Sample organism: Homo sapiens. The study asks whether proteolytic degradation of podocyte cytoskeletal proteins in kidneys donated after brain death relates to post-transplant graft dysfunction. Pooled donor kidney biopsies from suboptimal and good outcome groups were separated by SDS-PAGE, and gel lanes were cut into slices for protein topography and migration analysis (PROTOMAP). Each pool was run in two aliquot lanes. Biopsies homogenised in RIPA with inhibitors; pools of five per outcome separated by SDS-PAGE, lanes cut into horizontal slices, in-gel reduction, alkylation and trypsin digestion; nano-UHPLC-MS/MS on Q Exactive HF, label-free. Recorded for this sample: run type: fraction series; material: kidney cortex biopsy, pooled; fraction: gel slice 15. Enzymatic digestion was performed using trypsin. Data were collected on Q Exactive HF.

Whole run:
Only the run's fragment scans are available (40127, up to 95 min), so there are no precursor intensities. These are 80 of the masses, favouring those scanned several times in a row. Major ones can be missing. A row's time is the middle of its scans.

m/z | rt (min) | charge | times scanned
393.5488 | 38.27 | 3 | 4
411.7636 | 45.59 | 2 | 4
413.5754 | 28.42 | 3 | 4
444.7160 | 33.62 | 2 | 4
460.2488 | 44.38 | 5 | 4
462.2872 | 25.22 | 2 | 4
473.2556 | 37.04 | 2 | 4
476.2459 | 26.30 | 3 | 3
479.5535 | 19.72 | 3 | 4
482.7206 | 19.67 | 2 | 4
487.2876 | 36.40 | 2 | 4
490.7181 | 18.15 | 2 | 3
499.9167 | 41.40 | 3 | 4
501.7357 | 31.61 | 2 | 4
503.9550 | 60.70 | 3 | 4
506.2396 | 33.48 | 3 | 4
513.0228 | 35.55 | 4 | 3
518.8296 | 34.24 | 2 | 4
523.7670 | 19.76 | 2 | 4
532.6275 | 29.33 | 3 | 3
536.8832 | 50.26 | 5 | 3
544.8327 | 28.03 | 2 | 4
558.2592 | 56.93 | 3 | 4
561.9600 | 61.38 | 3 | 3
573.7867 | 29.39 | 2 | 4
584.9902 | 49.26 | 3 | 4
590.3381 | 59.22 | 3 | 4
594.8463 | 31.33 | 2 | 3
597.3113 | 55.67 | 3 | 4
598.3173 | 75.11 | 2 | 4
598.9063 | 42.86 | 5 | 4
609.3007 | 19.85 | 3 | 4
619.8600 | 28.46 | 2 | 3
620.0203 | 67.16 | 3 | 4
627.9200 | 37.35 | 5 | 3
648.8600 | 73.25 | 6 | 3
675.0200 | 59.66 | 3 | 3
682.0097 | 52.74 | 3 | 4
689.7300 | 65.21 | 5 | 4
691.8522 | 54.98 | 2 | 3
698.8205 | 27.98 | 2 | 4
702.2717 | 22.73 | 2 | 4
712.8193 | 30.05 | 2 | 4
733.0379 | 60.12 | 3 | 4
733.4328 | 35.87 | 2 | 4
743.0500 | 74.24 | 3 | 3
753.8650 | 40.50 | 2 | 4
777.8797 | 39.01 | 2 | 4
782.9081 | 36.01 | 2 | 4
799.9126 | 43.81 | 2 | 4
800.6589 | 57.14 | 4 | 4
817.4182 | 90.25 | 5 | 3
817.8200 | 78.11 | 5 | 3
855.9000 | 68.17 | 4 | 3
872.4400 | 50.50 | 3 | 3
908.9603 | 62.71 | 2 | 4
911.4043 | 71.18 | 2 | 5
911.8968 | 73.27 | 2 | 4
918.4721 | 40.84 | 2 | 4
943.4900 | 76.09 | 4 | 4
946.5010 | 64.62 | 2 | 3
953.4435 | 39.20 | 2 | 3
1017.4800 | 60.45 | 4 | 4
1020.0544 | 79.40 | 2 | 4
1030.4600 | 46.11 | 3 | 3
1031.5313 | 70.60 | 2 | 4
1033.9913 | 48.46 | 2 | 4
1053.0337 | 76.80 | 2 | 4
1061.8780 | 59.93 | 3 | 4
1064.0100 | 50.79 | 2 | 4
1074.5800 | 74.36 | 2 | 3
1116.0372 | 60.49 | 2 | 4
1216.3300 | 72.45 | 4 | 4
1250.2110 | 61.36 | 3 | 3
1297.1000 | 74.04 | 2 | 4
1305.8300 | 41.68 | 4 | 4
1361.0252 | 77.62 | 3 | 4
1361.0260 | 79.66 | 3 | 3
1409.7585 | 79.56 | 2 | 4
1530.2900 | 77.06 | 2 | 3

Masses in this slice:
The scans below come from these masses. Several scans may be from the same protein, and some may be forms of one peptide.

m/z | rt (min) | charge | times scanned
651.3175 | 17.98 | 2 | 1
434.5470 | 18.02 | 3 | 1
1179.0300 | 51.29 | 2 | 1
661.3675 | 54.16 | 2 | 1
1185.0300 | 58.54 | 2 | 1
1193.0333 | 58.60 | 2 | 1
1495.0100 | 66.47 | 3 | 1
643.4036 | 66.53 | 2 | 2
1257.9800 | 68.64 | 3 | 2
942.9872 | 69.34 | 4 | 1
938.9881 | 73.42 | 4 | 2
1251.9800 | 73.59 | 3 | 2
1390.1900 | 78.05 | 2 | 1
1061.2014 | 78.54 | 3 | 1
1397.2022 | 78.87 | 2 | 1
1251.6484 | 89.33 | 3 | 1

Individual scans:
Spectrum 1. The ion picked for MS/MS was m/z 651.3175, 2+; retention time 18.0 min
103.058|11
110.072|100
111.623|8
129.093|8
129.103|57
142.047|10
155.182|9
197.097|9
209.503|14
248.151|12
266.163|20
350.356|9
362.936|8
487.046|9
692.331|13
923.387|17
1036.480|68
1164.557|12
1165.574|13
Peptide call: HKISREEC(cam)DK - fairly high, 90%
Source protein: 3-ketoacyl-CoA thiolase, mitochondrial (ACAA2, P42765)
Peaks accounted for: 110.072 is imm. H | 129.103 is y_1-H2O | 248.151 is b_2-H2O | 266.163 is b_2 | 923.387 is y_7 | 1036.480 is y_8 | 1164.557 is y_9

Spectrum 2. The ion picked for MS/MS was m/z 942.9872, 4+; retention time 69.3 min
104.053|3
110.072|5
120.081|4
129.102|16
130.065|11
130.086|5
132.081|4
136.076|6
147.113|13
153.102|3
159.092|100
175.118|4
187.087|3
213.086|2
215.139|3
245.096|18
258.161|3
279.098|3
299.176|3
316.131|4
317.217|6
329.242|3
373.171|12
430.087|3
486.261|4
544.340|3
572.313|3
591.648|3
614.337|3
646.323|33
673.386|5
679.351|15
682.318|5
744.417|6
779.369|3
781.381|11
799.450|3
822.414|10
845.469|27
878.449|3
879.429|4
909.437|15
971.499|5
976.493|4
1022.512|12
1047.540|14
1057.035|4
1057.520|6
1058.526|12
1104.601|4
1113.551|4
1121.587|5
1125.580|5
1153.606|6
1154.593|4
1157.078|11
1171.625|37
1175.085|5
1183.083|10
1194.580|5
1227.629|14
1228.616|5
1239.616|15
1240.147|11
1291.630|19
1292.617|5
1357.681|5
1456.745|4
Peptide call: LGSDIKLEDSLWVSLTDQHVQLPM(ox)AMTAENLAVK - fairly high, 95%
Source protein: 3-ketoacyl-CoA thiolase, mitochondrial (ACAA2, P42765)
Peaks accounted for: 104.053 is imm. M | 110.072 is imm. H | 129.102 is y_1-H2O | 130.086 is y_1-NH3 | 147.113 is y_1 | 153.102 is b_2-H2O | 159.092 is imm. W | 215.139 is internal-LT | 245.096 is internal-PM(ox) | 316.131 is internal-PM(ox)A | 317.217 is y_3 | 373.171 is b_4 | 486.261 is b_5 | 544.340 is y_5 | 646.323 is y_12(2+) | 673.386 is y_6 | 679.351 is b_12(2+) | 744.417 is y_7 | 845.469 is y_8 | 971.499 is b_9 | 1047.540 is y_10 | 1057.035 is y_19(2+) | 1058.526 is b_10 | 1113.551 is y_20(2+) | 1153.606 is b_11-H2O | 1154.593 is b_11-NH3 | 1157.078 is y_21(2+) | 1171.625 is b_11 | 1183.083 is b_21(2+) | 1194.580 is y_11 | 1227.629 is y_12-CH4SO | 1291.630 is y_12 | 1357.681 is b_12 | 1456.745 is b_13

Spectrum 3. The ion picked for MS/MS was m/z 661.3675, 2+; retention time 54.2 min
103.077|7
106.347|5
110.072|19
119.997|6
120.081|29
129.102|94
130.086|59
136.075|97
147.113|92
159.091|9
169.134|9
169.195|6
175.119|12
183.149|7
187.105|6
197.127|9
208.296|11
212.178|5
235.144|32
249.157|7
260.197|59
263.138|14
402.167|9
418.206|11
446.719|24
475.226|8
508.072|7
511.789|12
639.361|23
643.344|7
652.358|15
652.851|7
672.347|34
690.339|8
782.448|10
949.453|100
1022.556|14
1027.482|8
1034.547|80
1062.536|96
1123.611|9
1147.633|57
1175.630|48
Peptide call: (ac)-RTPFGAYGGLLK - fairly high, 85%
Source protein: 3-ketoacyl-CoA thiolase, mitochondrial (ACAA2, P42765)
Peaks accounted for: 120.081 is imm. F | 129.102 is y_1-H2O | 130.086 is y_1-NH3 | 136.075 is imm. Y | 147.113 is y_1 | 260.197 is y_2 | 418.206 is b_7(2+) | 446.719 is b_8(2+) | 475.226 is b_9(2+) | 511.789 is y_10(2+) | 652.358 is p-H2O(2+) | 652.851 is p-NH3(2+) | 672.347 is b_6 | 949.453 is b_9 | 1022.556 is y_10 | 1034.547 is a_10 | 1062.536 is b_10 | 1123.611 is y_11 | 1147.633 is a_11 | 1175.630 is b_11

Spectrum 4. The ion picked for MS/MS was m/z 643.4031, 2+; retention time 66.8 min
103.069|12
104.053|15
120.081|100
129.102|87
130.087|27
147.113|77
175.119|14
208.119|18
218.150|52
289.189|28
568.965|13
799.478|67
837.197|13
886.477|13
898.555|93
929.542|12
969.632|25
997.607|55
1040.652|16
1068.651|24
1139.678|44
Peptide call: (ac)-ALLRGVFVVAAK - fairly high, 90%
Source protein: 3-ketoacyl-CoA thiolase, mitochondrial (ACAA2, P42765)
Peaks accounted for: 120.081 is imm. F | 129.102 is y_1-H2O | 130.087 is y_1-NH3 | 147.113 is y_1 | 218.150 is y_2 | 289.189 is y_3 | 799.478 is b_7 | 898.555 is b_8 | 929.542 is y_9-NH3 | 997.607 is b_9 | 1040.652 is a_10 | 1068.651 is b_10 | 1139.678 is b_11

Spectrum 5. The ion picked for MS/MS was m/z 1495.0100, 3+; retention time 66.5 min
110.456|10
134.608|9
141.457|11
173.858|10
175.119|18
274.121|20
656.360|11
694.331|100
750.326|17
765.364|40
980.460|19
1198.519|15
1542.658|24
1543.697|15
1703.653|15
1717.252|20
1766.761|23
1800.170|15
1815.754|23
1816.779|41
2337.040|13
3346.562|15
Peptide call: LC(cam)GSGFQSIVN(deam)GC(cam)QEIC(cam)VKEAEVVLC(cam)GGTESMSQAPYC(cam)VR as its M+2 isotope - low, 40% or LC(cam)GSGFQSIVNGC(cam)QEIC(cam)VKEAEVVLC(cam)GGTESMSQAPYC(cam)VR as its M+3 isotope - very low, 15%
The extra dalton could be deamidation or an isotope peak.
Source protein: 3-ketoacyl-CoA thiolase, mitochondrial (ACAA2, P42765), if the peptide is right
Fragments explained for the first candidate: 175.119 is y_1 | 274.121 is b_2 | 694.331 is y_5 | 750.326 is b_7 | 765.364 is y_6 | 980.460 is y_8 | 1198.519 is y_10 | 1542.658 is y_14 | 1815.754 is y_16

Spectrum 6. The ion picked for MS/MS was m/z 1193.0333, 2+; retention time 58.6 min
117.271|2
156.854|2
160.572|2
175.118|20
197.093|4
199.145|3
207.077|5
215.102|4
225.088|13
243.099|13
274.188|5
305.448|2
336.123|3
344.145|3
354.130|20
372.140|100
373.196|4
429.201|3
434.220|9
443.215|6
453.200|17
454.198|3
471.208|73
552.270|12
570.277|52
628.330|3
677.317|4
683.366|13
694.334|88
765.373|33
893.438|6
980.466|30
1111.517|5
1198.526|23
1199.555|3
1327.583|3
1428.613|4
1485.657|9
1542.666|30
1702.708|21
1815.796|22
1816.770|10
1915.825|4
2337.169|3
Peptide call: (ac)-EAEVVLC(cam)GGTESMSQAPYC(cam)VR - fairly high, 85%
Source protein: 3-ketoacyl-CoA thiolase, mitochondrial (ACAA2, P42765)
Peaks accounted for: 175.118 is y_1 | 199.145 is internal-VV | 215.102 is a_2 | 225.088 is b_2-H2O | 243.099 is b_2 | 274.188 is y_2 | 344.145 is a_3 | 354.130 is b_3-H2O | 372.140 is b_3 | 434.220 is y_3 | 443.215 is a_4 | 453.200 is b_4-H2O | 471.208 is b_4 | 552.270 is b_5-H2O | 570.277 is b_5 | 677.317 is y_5-NH3 | 683.366 is b_6 | 694.334 is y_5 | 765.373 is y_6 | 893.438 is y_7 | 980.466 is y_8 | 1111.517 is y_9 | 1198.526 is y_10 | 1327.583 is y_11 | 1428.613 is y_12 | 1485.657 is y_13 | 1542.666 is y_14 | 1702.708 is y_15 | 1815.796 is y_16

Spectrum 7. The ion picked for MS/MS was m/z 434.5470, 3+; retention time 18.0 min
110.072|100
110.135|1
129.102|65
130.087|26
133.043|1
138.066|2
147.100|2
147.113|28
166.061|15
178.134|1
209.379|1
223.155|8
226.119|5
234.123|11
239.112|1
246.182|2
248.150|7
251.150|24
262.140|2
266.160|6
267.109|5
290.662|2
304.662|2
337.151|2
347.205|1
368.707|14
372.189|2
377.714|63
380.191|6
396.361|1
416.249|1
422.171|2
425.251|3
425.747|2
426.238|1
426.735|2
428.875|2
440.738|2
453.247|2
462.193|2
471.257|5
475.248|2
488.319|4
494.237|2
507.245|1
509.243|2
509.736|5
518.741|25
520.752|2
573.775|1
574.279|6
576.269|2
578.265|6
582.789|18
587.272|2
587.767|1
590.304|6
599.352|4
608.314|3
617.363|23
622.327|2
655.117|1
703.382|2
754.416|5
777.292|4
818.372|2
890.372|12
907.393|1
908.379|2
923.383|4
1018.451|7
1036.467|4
The same neutral mass as scan 1, in a different charge state and at about the same time. Recurring here: scan 1's b_2, y_7 and y_8.
Peptide call: HKISREEC(cam)DK - high, 99%
Source protein: 3-ketoacyl-CoA thiolase, mitochondrial (ACAA2, P42765)
Peaks accounted for: 110.072 is imm. H | 129.102 is y_1-H2O | 130.087 is y_1-NH3 | 133.043 is imm. C(cam) | 147.113 is y_1 | 248.150 is b_2-H2O | 262.140 is y_2 | 266.160 is b_2 | 267.109 is y_4-H2O(2+) | 422.171 is y_3 | 428.875 is p-NH3(3+) | 440.738 is b_7(2+) | 462.193 is y_7(2+) | 509.736 is y_8-H2O(2+) | 518.741 is y_8(2+) | 520.752 is b_8(2+) | 574.279 is y_9-NH3(2+) | 578.265 is b_9(2+) | 582.789 is y_9(2+) | 923.383 is y_7 | 1018.451 is y_8-H2O | 1036.467 is y_8
Likely co-fragmented peptide: IHENKVK, 2+, precursor 434.26. Ions: 246.182 is y_2 | 251.150 is b_2 | 380.191 is b_3 | 488.319 is y_4 | 494.237 is b_4 | 617.363 is y_5 | 622.327 is b_5 | 754.416 is y_6

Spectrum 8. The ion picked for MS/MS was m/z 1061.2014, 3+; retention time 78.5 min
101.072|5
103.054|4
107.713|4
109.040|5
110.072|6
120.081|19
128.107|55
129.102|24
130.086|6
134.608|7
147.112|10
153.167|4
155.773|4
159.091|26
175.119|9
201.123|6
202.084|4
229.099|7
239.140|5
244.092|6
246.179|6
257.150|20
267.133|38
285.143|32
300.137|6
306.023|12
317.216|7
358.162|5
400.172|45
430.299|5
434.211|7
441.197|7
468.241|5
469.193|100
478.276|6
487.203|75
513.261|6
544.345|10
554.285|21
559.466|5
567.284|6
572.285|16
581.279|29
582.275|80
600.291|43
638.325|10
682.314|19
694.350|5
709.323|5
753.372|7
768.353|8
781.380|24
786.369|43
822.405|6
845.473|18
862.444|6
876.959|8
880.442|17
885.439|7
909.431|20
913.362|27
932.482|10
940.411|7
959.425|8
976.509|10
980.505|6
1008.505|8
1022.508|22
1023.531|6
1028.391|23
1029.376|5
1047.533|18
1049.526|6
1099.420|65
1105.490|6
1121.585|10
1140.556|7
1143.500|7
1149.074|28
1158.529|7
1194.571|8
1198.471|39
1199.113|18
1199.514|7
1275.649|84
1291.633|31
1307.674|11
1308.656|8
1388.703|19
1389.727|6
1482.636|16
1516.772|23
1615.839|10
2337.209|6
Compared with scan 2, this peptide measures about 587.34 Da lighter. The peaks in common include that scan's y_1, y_3, y_5, y_8 and y_10.
Peptide call: (ac)-LEDSLWVSLTDQHVQLPMAMTAENLAVK - fairly high, 90%
Source protein: 3-ketoacyl-CoA thiolase, mitochondrial (ACAA2, P42765)
Peaks accounted for: 101.072 is imm. Q | 110.072 is imm. H | 128.107 is a_1 | 129.102 is y_1-H2O | 130.086 is y_1-NH3 | 147.112 is y_1 | 159.091 is imm. W | 201.123 is internal-SL | 229.099 is internal-PM | 244.092 is internal-DQ | 246.179 is y_2 | 257.150 is a_2 | 267.133 is b_2-H2O | 285.143 is b_2 | 300.137 is internal-PMA | 317.216 is y_3 | 400.172 is b_3 | 430.299 is y_4 | 469.193 is b_4-H2O | 478.276 is internal-HVQL | 487.203 is b_4 | 544.345 is y_5 | 581.279 is y_11-NH3(2+) | 582.275 is b_5-H2O | 600.291 is b_5 | 638.325 is y_12(2+) | 768.353 is b_6-H2O | 786.369 is b_6 | 845.473 is y_8 | 876.959 is y_16(2+) | 885.439 is b_7 | 932.482 is y_17-NH3(2+) | 976.509 is y_9 | 1047.533 is y_10 | 1140.556 is y_21-NH3(2+) | 1149.074 is y_21(2+) | 1275.649 is y_12 | 1388.703 is y_13 | 1516.772 is y_14 | 1615.839 is y_15

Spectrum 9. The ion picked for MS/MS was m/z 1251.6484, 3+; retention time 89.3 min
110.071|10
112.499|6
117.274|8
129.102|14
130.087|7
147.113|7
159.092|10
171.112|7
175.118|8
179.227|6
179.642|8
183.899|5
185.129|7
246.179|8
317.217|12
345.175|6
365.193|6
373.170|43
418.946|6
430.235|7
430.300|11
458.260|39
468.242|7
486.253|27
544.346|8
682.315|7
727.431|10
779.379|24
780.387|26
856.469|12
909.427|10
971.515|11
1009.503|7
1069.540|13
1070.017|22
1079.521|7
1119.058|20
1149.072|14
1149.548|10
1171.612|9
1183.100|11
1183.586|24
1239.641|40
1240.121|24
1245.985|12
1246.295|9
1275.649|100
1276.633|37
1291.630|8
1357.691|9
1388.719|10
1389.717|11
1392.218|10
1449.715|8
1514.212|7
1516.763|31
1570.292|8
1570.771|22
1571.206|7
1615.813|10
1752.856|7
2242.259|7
Relative to scan 2, this peptide measures about 16.00 Da lighter. The peaks in common include that scan's b_5, b_9, b_11, b_12, b_21(2+), y_1, y_3 and y_5. Shifted by that mass, divided by the ion's charge: scan 2's y_12 to 1275.649, y_21(2+) to 1149.072.
Peptide call: LGSDIKLEDSLWVSLTDQHVQLPMAMTAENLAVK - high, 99%
Source protein: 3-ketoacyl-CoA thiolase, mitochondrial (ACAA2, P42765)
Peaks accounted for: 110.071 is imm. H | 129.102 is y_1-H2O | 130.087 is y_1-NH3 | 147.113 is y_1 | 159.092 is imm. W | 171.112 is b_2 | 185.129 is internal-LA | 246.179 is y_2 | 317.217 is y_3 | 345.175 is a_4 | 365.193 is internal-QHV | 373.170 is b_4 | 430.300 is y_4 | 458.260 is a_5 | 468.242 is b_5-H2O | 486.253 is b_5 | 544.346 is y_5 | 727.431 is b_7 | 856.469 is b_8 | 971.515 is b_9 | 1069.540 is b_19(2+) | 1119.058 is b_20(2+) | 1149.072 is y_21(2+) | 1171.612 is b_11 | 1183.100 is b_21(2+) | 1239.641 is b_22(2+) | 1245.985 is p-NH3(3+) | 1275.649 is y_12 | 1291.630 is y_23(2+) | 1357.691 is b_12 | 1388.719 is y_13 | 1389.717 is y_13 isotope | 1516.763 is y_14 | 1570.292 is y_28(2+)

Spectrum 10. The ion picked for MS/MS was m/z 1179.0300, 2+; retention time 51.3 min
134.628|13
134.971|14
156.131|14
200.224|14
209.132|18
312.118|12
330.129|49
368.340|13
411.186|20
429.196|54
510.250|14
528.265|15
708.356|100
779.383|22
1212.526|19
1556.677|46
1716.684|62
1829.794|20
Peptide call: EAEVVLC(cam)GGTESMSQAPYC(cam)VR(me) - very low, 35%
Source protein: 3-ketoacyl-CoA thiolase, mitochondrial (ACAA2, P42765), if the peptide is right
Peaks accounted for: 312.118 is b_3-H2O | 330.129 is b_3 | 411.186 is b_4-H2O | 429.196 is b_4 | 510.250 is b_5-H2O | 528.265 is b_5 | 708.356 is y_5 | 779.383 is y_6 | 1556.677 is y_14 | 1829.794 is y_16

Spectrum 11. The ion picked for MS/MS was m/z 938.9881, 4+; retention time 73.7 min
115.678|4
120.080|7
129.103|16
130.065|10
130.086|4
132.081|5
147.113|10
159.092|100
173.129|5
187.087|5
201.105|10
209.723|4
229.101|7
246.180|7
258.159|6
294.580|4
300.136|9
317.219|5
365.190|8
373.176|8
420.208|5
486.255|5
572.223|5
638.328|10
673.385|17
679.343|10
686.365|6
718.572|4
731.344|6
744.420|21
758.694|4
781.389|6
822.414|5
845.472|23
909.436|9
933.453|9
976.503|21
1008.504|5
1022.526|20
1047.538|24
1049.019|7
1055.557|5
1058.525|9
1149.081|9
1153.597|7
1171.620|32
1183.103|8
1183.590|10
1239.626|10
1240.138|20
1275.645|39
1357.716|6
The same neutral mass as scan 9, at another charge, but 16 min earlier. The peaks in common include scan 9's b_12, b_21(2+), b_22(2+), y_1, y_2, y_3, y_12 and y_21(2+).
Peptide call: LGSDIKLEDSLWVSLTDQHVQLPMAMTAENLAVK - high, 99%
Source protein: 3-ketoacyl-CoA thiolase, mitochondrial (ACAA2, P42765)
Peaks accounted for: 129.103 is y_1-H2O | 130.086 is y_1-NH3 | 147.113 is y_1 | 159.092 is imm. W | 201.105 is internal-PM-CO | 229.101 is internal-PM | 246.180 is y_2 | 300.136 is internal-PMA | 317.219 is y_3 | 365.190 is internal-QHV | 373.176 is b_4 | 486.255 is b_5 | 638.328 is y_12(2+) | 673.385 is y_6 | 679.343 is b_12(2+) | 686.365 is y_13-NH3(2+) | 744.420 is y_7 | 845.472 is y_8 | 976.503 is y_9 | 1047.538 is y_10 | 1049.019 is y_19(2+) | 1058.525 is b_10 | 1149.081 is y_21(2+) | 1153.597 is b_11-H2O | 1171.620 is b_11 | 1183.103 is b_21(2+) | 1239.626 is b_22(2+) | 1240.138 is b_22(2+) isotope | 1275.645 is y_12 | 1357.716 is b_12

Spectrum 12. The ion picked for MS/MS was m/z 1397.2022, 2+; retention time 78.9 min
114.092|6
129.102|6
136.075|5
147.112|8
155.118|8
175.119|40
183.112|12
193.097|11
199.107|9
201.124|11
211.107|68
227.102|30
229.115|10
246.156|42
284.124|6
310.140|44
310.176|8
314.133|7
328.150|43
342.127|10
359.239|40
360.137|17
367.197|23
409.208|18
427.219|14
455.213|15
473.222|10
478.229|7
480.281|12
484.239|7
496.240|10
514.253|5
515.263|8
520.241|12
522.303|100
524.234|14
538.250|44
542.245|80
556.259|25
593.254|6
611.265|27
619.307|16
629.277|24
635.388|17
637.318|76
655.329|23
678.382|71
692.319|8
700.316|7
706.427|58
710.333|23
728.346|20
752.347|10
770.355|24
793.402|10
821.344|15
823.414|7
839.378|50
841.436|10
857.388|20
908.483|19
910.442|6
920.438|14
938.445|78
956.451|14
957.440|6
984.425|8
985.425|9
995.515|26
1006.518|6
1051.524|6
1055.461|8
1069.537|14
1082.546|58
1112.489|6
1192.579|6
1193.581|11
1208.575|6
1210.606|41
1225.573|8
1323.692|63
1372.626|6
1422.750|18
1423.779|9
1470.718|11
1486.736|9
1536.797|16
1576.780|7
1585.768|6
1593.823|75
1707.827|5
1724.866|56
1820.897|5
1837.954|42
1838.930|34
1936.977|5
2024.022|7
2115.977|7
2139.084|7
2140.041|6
Peptide call: (ac)-VSPETVDSVIMGNVLQSSSDAIYLAR - fairly high, 90%
Source protein: 3-ketoacyl-CoA thiolase, mitochondrial (ACAA2, P42765)
Peaks accounted for: 114.092 is a_1 | 136.075 is imm. Y | 175.119 is y_1 | 199.107 is internal-PE-CO | 201.124 is a_2 | 211.107 is b_2-H2O | 227.102 is internal-PE | 229.115 is b_2 | 246.156 is y_2 | 310.140 is internal-PET-H2O | 314.133 is internal-SPE | 328.150 is internal-PET | 359.239 is y_3 | 427.219 is a_4 | 455.213 is b_4 | 522.303 is y_4 | 538.250 is b_5-H2O | 542.245 is internal-PETVD | 556.259 is b_5 | 629.277 is internal-PETVDS | 635.388 is y_5 | 637.318 is b_6-H2O | 655.329 is b_6 | 706.427 is y_6 | 752.347 is b_7-H2O | 770.355 is b_7 | 839.378 is b_8-H2O | 857.388 is b_8 | 908.483 is y_8 | 938.445 is b_9-H2O | 956.451 is b_9 | 995.515 is y_9 | 1051.524 is b_10-H2O | 1069.537 is b_10 | 1082.546 is y_10 | 1193.581 is y_11-NH3 | 1210.606 is y_11 | 1323.692 is y_12 | 1422.750 is y_13 | 1470.718 is b_14 | 1536.797 is y_14 | 1576.780 is y_15-NH3 | 1593.823 is y_15 | 1707.827 is y_16-NH3 | 1724.866 is y_16 | 1837.954 is y_17 | 2139.084 is y_20

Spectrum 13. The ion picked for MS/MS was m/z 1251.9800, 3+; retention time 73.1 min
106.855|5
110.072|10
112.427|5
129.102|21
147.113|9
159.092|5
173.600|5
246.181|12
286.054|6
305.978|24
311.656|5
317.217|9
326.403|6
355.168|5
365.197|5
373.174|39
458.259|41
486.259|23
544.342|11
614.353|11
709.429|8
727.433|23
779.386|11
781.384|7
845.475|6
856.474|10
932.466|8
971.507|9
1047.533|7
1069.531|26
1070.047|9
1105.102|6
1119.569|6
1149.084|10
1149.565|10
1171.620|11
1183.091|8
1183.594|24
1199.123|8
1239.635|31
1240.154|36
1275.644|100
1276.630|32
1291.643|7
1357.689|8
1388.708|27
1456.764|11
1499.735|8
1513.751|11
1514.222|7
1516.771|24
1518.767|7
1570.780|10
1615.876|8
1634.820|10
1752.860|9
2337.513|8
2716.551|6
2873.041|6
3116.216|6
Compared with scan 9, the neutral mass is about 0.99 Da heavier. Shared peaks include scan 9's b_12, y_1, y_2, y_3, y_5, y_12, y_13 and y_14. Shifted by that mass, divided by the ion's charge: scan 9's b_19(2+) to 1070.047, b_20(2+) to 1119.569, b_21(2+) to 1183.594, b_22(2+) to 1240.154, y_21(2+) to 1149.565.
Peptide call: LGSDIKLEDSLWVSLTDQ(deam)HVQLPMAMTAENLAVK - low, 60% or LGSDIKLEDSLWVSLTDQHVQLPMAMTAENLAVK as its M+1 isotope - very low, 30%
The extra dalton could be deamidation or an isotope peak.
Source protein: 3-ketoacyl-CoA thiolase, mitochondrial (ACAA2, P42765)
Fragments explained for the first candidate: 110.072 is imm. H | 129.102 is y_1-H2O | 147.113 is y_1 | 159.092 is imm. W | 246.181 is y_2 | 317.217 is y_3 | 355.168 is b_4-H2O | 373.174 is b_4 | 458.259 is a_5 | 486.259 is b_5 | 544.342 is y_5 | 614.353 is b_6 | 709.429 is b_7-H2O | 727.433 is b_7 | 845.475 is y_8 | 856.474 is b_8 | 932.466 is y_17-H2O(2+) | 971.507 is b_9 | 1047.533 is y_10 | 1070.047 is b_19(2+) | 1119.569 is b_20(2+) | 1149.565 is y_21(2+) | 1171.620 is b_11 | 1183.594 is b_21(2+) | 1199.123 is y_22(2+) | 1240.154 is b_22(2+) | 1275.644 is y_12 | 1357.689 is b_12 | 1388.708 is y_13 | 1456.764 is b_13 | 1499.735 is y_14-NH3 | 1514.222 is y_27(2+) | 1516.771 is y_14 | 1570.780 is y_28(2+) | 1615.876 is y_15 | 1634.820 is y_29(2+)

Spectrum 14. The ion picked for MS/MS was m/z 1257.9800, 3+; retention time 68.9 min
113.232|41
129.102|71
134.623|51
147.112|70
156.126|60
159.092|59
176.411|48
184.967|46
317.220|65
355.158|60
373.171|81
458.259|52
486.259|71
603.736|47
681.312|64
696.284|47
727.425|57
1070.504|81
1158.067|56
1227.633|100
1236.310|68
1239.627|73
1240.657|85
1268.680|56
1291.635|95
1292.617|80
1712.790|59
Peptide call: LGSDIKLEDSLWVSLTDQHVQLPMAM(ox)TAENLAVK as its M+3 isotope - very low, 35% or LGSDIKLEDSLWVSLTDQHVQLPM(ox)AMTAENLAVK as its M+3 isotope - very low, 20%
The site of the modification is ambiguous.
Source protein: 3-ketoacyl-CoA thiolase, mitochondrial (ACAA2, P42765), if the peptide is right
Fragments explained for the first candidate: 129.102 is y_1-H2O | 147.112 is y_1 | 159.092 is imm. W | 317.220 is y_3 | 355.158 is b_4-H2O | 373.171 is b_4 | 458.259 is a_5 | 486.259 is b_5 | 727.425 is b_7 | 1227.633 is y_12-CH4SO | 1239.627 is b_22(2+) | 1291.635 is y_12

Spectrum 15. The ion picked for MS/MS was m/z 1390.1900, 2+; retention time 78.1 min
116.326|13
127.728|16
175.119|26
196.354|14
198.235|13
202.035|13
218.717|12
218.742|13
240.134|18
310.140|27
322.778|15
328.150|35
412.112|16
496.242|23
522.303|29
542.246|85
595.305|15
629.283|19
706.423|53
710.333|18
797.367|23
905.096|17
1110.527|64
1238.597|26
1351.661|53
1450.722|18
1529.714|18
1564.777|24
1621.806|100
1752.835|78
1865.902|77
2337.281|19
Peptide call: VSPETVDSVIMGNVLQSSS(fo)DAIYLAR - very low, 15% or VSPETVDSVIMGNVLQS(fo)SSDAIYLAR - very low, 15% or VSPETVDSVIMGNVLQSS(fo)SDAIYLAR - very low, 15%
The site of the modification is ambiguous.
Source protein: 3-ketoacyl-CoA thiolase, mitochondrial (ACAA2, P42765), if the peptide is right
Fragments explained for the first candidate: 175.119 is y_1 | 310.140 is internal-PET-H2O | 328.150 is internal-PET | 496.242 is b_5-H2O | 522.303 is y_4 | 595.305 is b_6-H2O | 706.423 is y_6 | 710.333 is b_7-H2O | 797.367 is b_8-H2O | 1110.527 is y_10 | 1238.597 is y_11 | 1351.661 is y_12 | 1450.722 is y_13 | 1564.777 is y_14 | 1621.806 is y_15 | 1752.835 is y_16 | 1865.902 is y_17

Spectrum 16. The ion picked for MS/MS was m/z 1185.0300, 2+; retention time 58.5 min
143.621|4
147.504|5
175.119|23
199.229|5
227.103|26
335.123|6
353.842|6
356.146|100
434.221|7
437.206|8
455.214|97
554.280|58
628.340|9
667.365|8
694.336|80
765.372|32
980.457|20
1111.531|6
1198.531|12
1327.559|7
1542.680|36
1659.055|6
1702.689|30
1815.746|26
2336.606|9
Compared with scan 6, this peptide measures about 16.01 Da lighter. Shared peaks include scan 6's y_3, y_5, y_6, y_8, y_10, y_11, y_14 and y_15. Moved by the same mass: that scan's b_4 to 455.214, b_5 to 554.280, b_6 to 667.365.
Peptide call: (+26)-EAEVVLC(cam)GGTESMSQAPYC(cam)VR - fairly high, 90%
Source protein: 3-ketoacyl-CoA thiolase, mitochondrial (ACAA2, P42765)
Peaks accounted for: 175.119 is y_1 | 227.103 is b_2 | 356.146 is b_3 | 434.221 is y_3 | 437.206 is b_4-H2O | 455.214 is b_4 | 554.280 is b_5 | 667.365 is b_6 | 694.336 is y_5 | 765.372 is y_6 | 980.457 is y_8 | 1198.531 is y_10 | 1327.559 is y_11 | 1542.680 is y_14 | 1702.689 is y_15

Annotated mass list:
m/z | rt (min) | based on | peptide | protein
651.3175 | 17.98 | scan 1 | HKISREEC(cam)DK | ACAA2
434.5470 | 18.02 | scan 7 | HKISREEC(cam)DK | ACAA2
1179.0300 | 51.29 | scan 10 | EAEVVLC(cam)GGTESMSQAPYC(cam)VR(me) (only a guess) | ACAA2, if the peptide is right
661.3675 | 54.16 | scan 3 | (ac)-RTPFGAYGGLLK | ACAA2
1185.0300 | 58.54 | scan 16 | (+26)-EAEVVLC(cam)GGTESMSQAPYC(cam)VR | ACAA2
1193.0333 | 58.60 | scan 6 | (ac)-EAEVVLC(cam)GGTESMSQAPYC(cam)VR | ACAA2
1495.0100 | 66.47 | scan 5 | LC(cam)GSGFQSIVN(deam)GC(cam)QEIC(cam)VKEAEVVLC(cam)GGTESMSQAPYC(cam)VR as its M+2 isotope (only a guess) | ACAA2, if the peptide is right
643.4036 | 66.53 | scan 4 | (ac)-ALLRGVFVVAAK | ACAA2
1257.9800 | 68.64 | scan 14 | LGSDIKLEDSLWVSLTDQHVQLPMAM(ox)TAENLAVK as its M+3 isotope (only a guess) | ACAA2, if the peptide is right
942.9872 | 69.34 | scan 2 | LGSDIKLEDSLWVSLTDQHVQLPM(ox)AMTAENLAVK | ACAA2
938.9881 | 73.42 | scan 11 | LGSDIKLEDSLWVSLTDQHVQLPMAMTAENLAVK | ACAA2
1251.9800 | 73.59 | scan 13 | LGSDIKLEDSLWVSLTDQ(deam)HVQLPMAMTAENLAVK (uncertain) | ACAA2
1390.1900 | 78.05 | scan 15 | VSPETVDSVIMGNVLQSSS(fo)DAIYLAR (only a guess) | ACAA2, if the peptide is right
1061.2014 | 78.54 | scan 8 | (ac)-LEDSLWVSLTDQHVQLPMAMTAENLAVK | ACAA2
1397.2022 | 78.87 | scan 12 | (ac)-VSPETVDSVIMGNVLQSSSDAIYLAR | ACAA2
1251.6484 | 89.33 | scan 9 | LGSDIKLEDSLWVSLTDQHVQLPMAMTAENLAVK | ACAA2

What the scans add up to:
- Scans 1, 2, 3, 4, 6, 7, 8, 9, 11, 12, 13 and 16: 7 peptides of 3-ketoacyl-CoA thiolase, mitochondrial (ACAA2, P42765). These scans cover residues 2-25, 46-71, 110-130 and 138-181 of its 397 residues. Scans 5, 10, 14 and 15 may belong here too.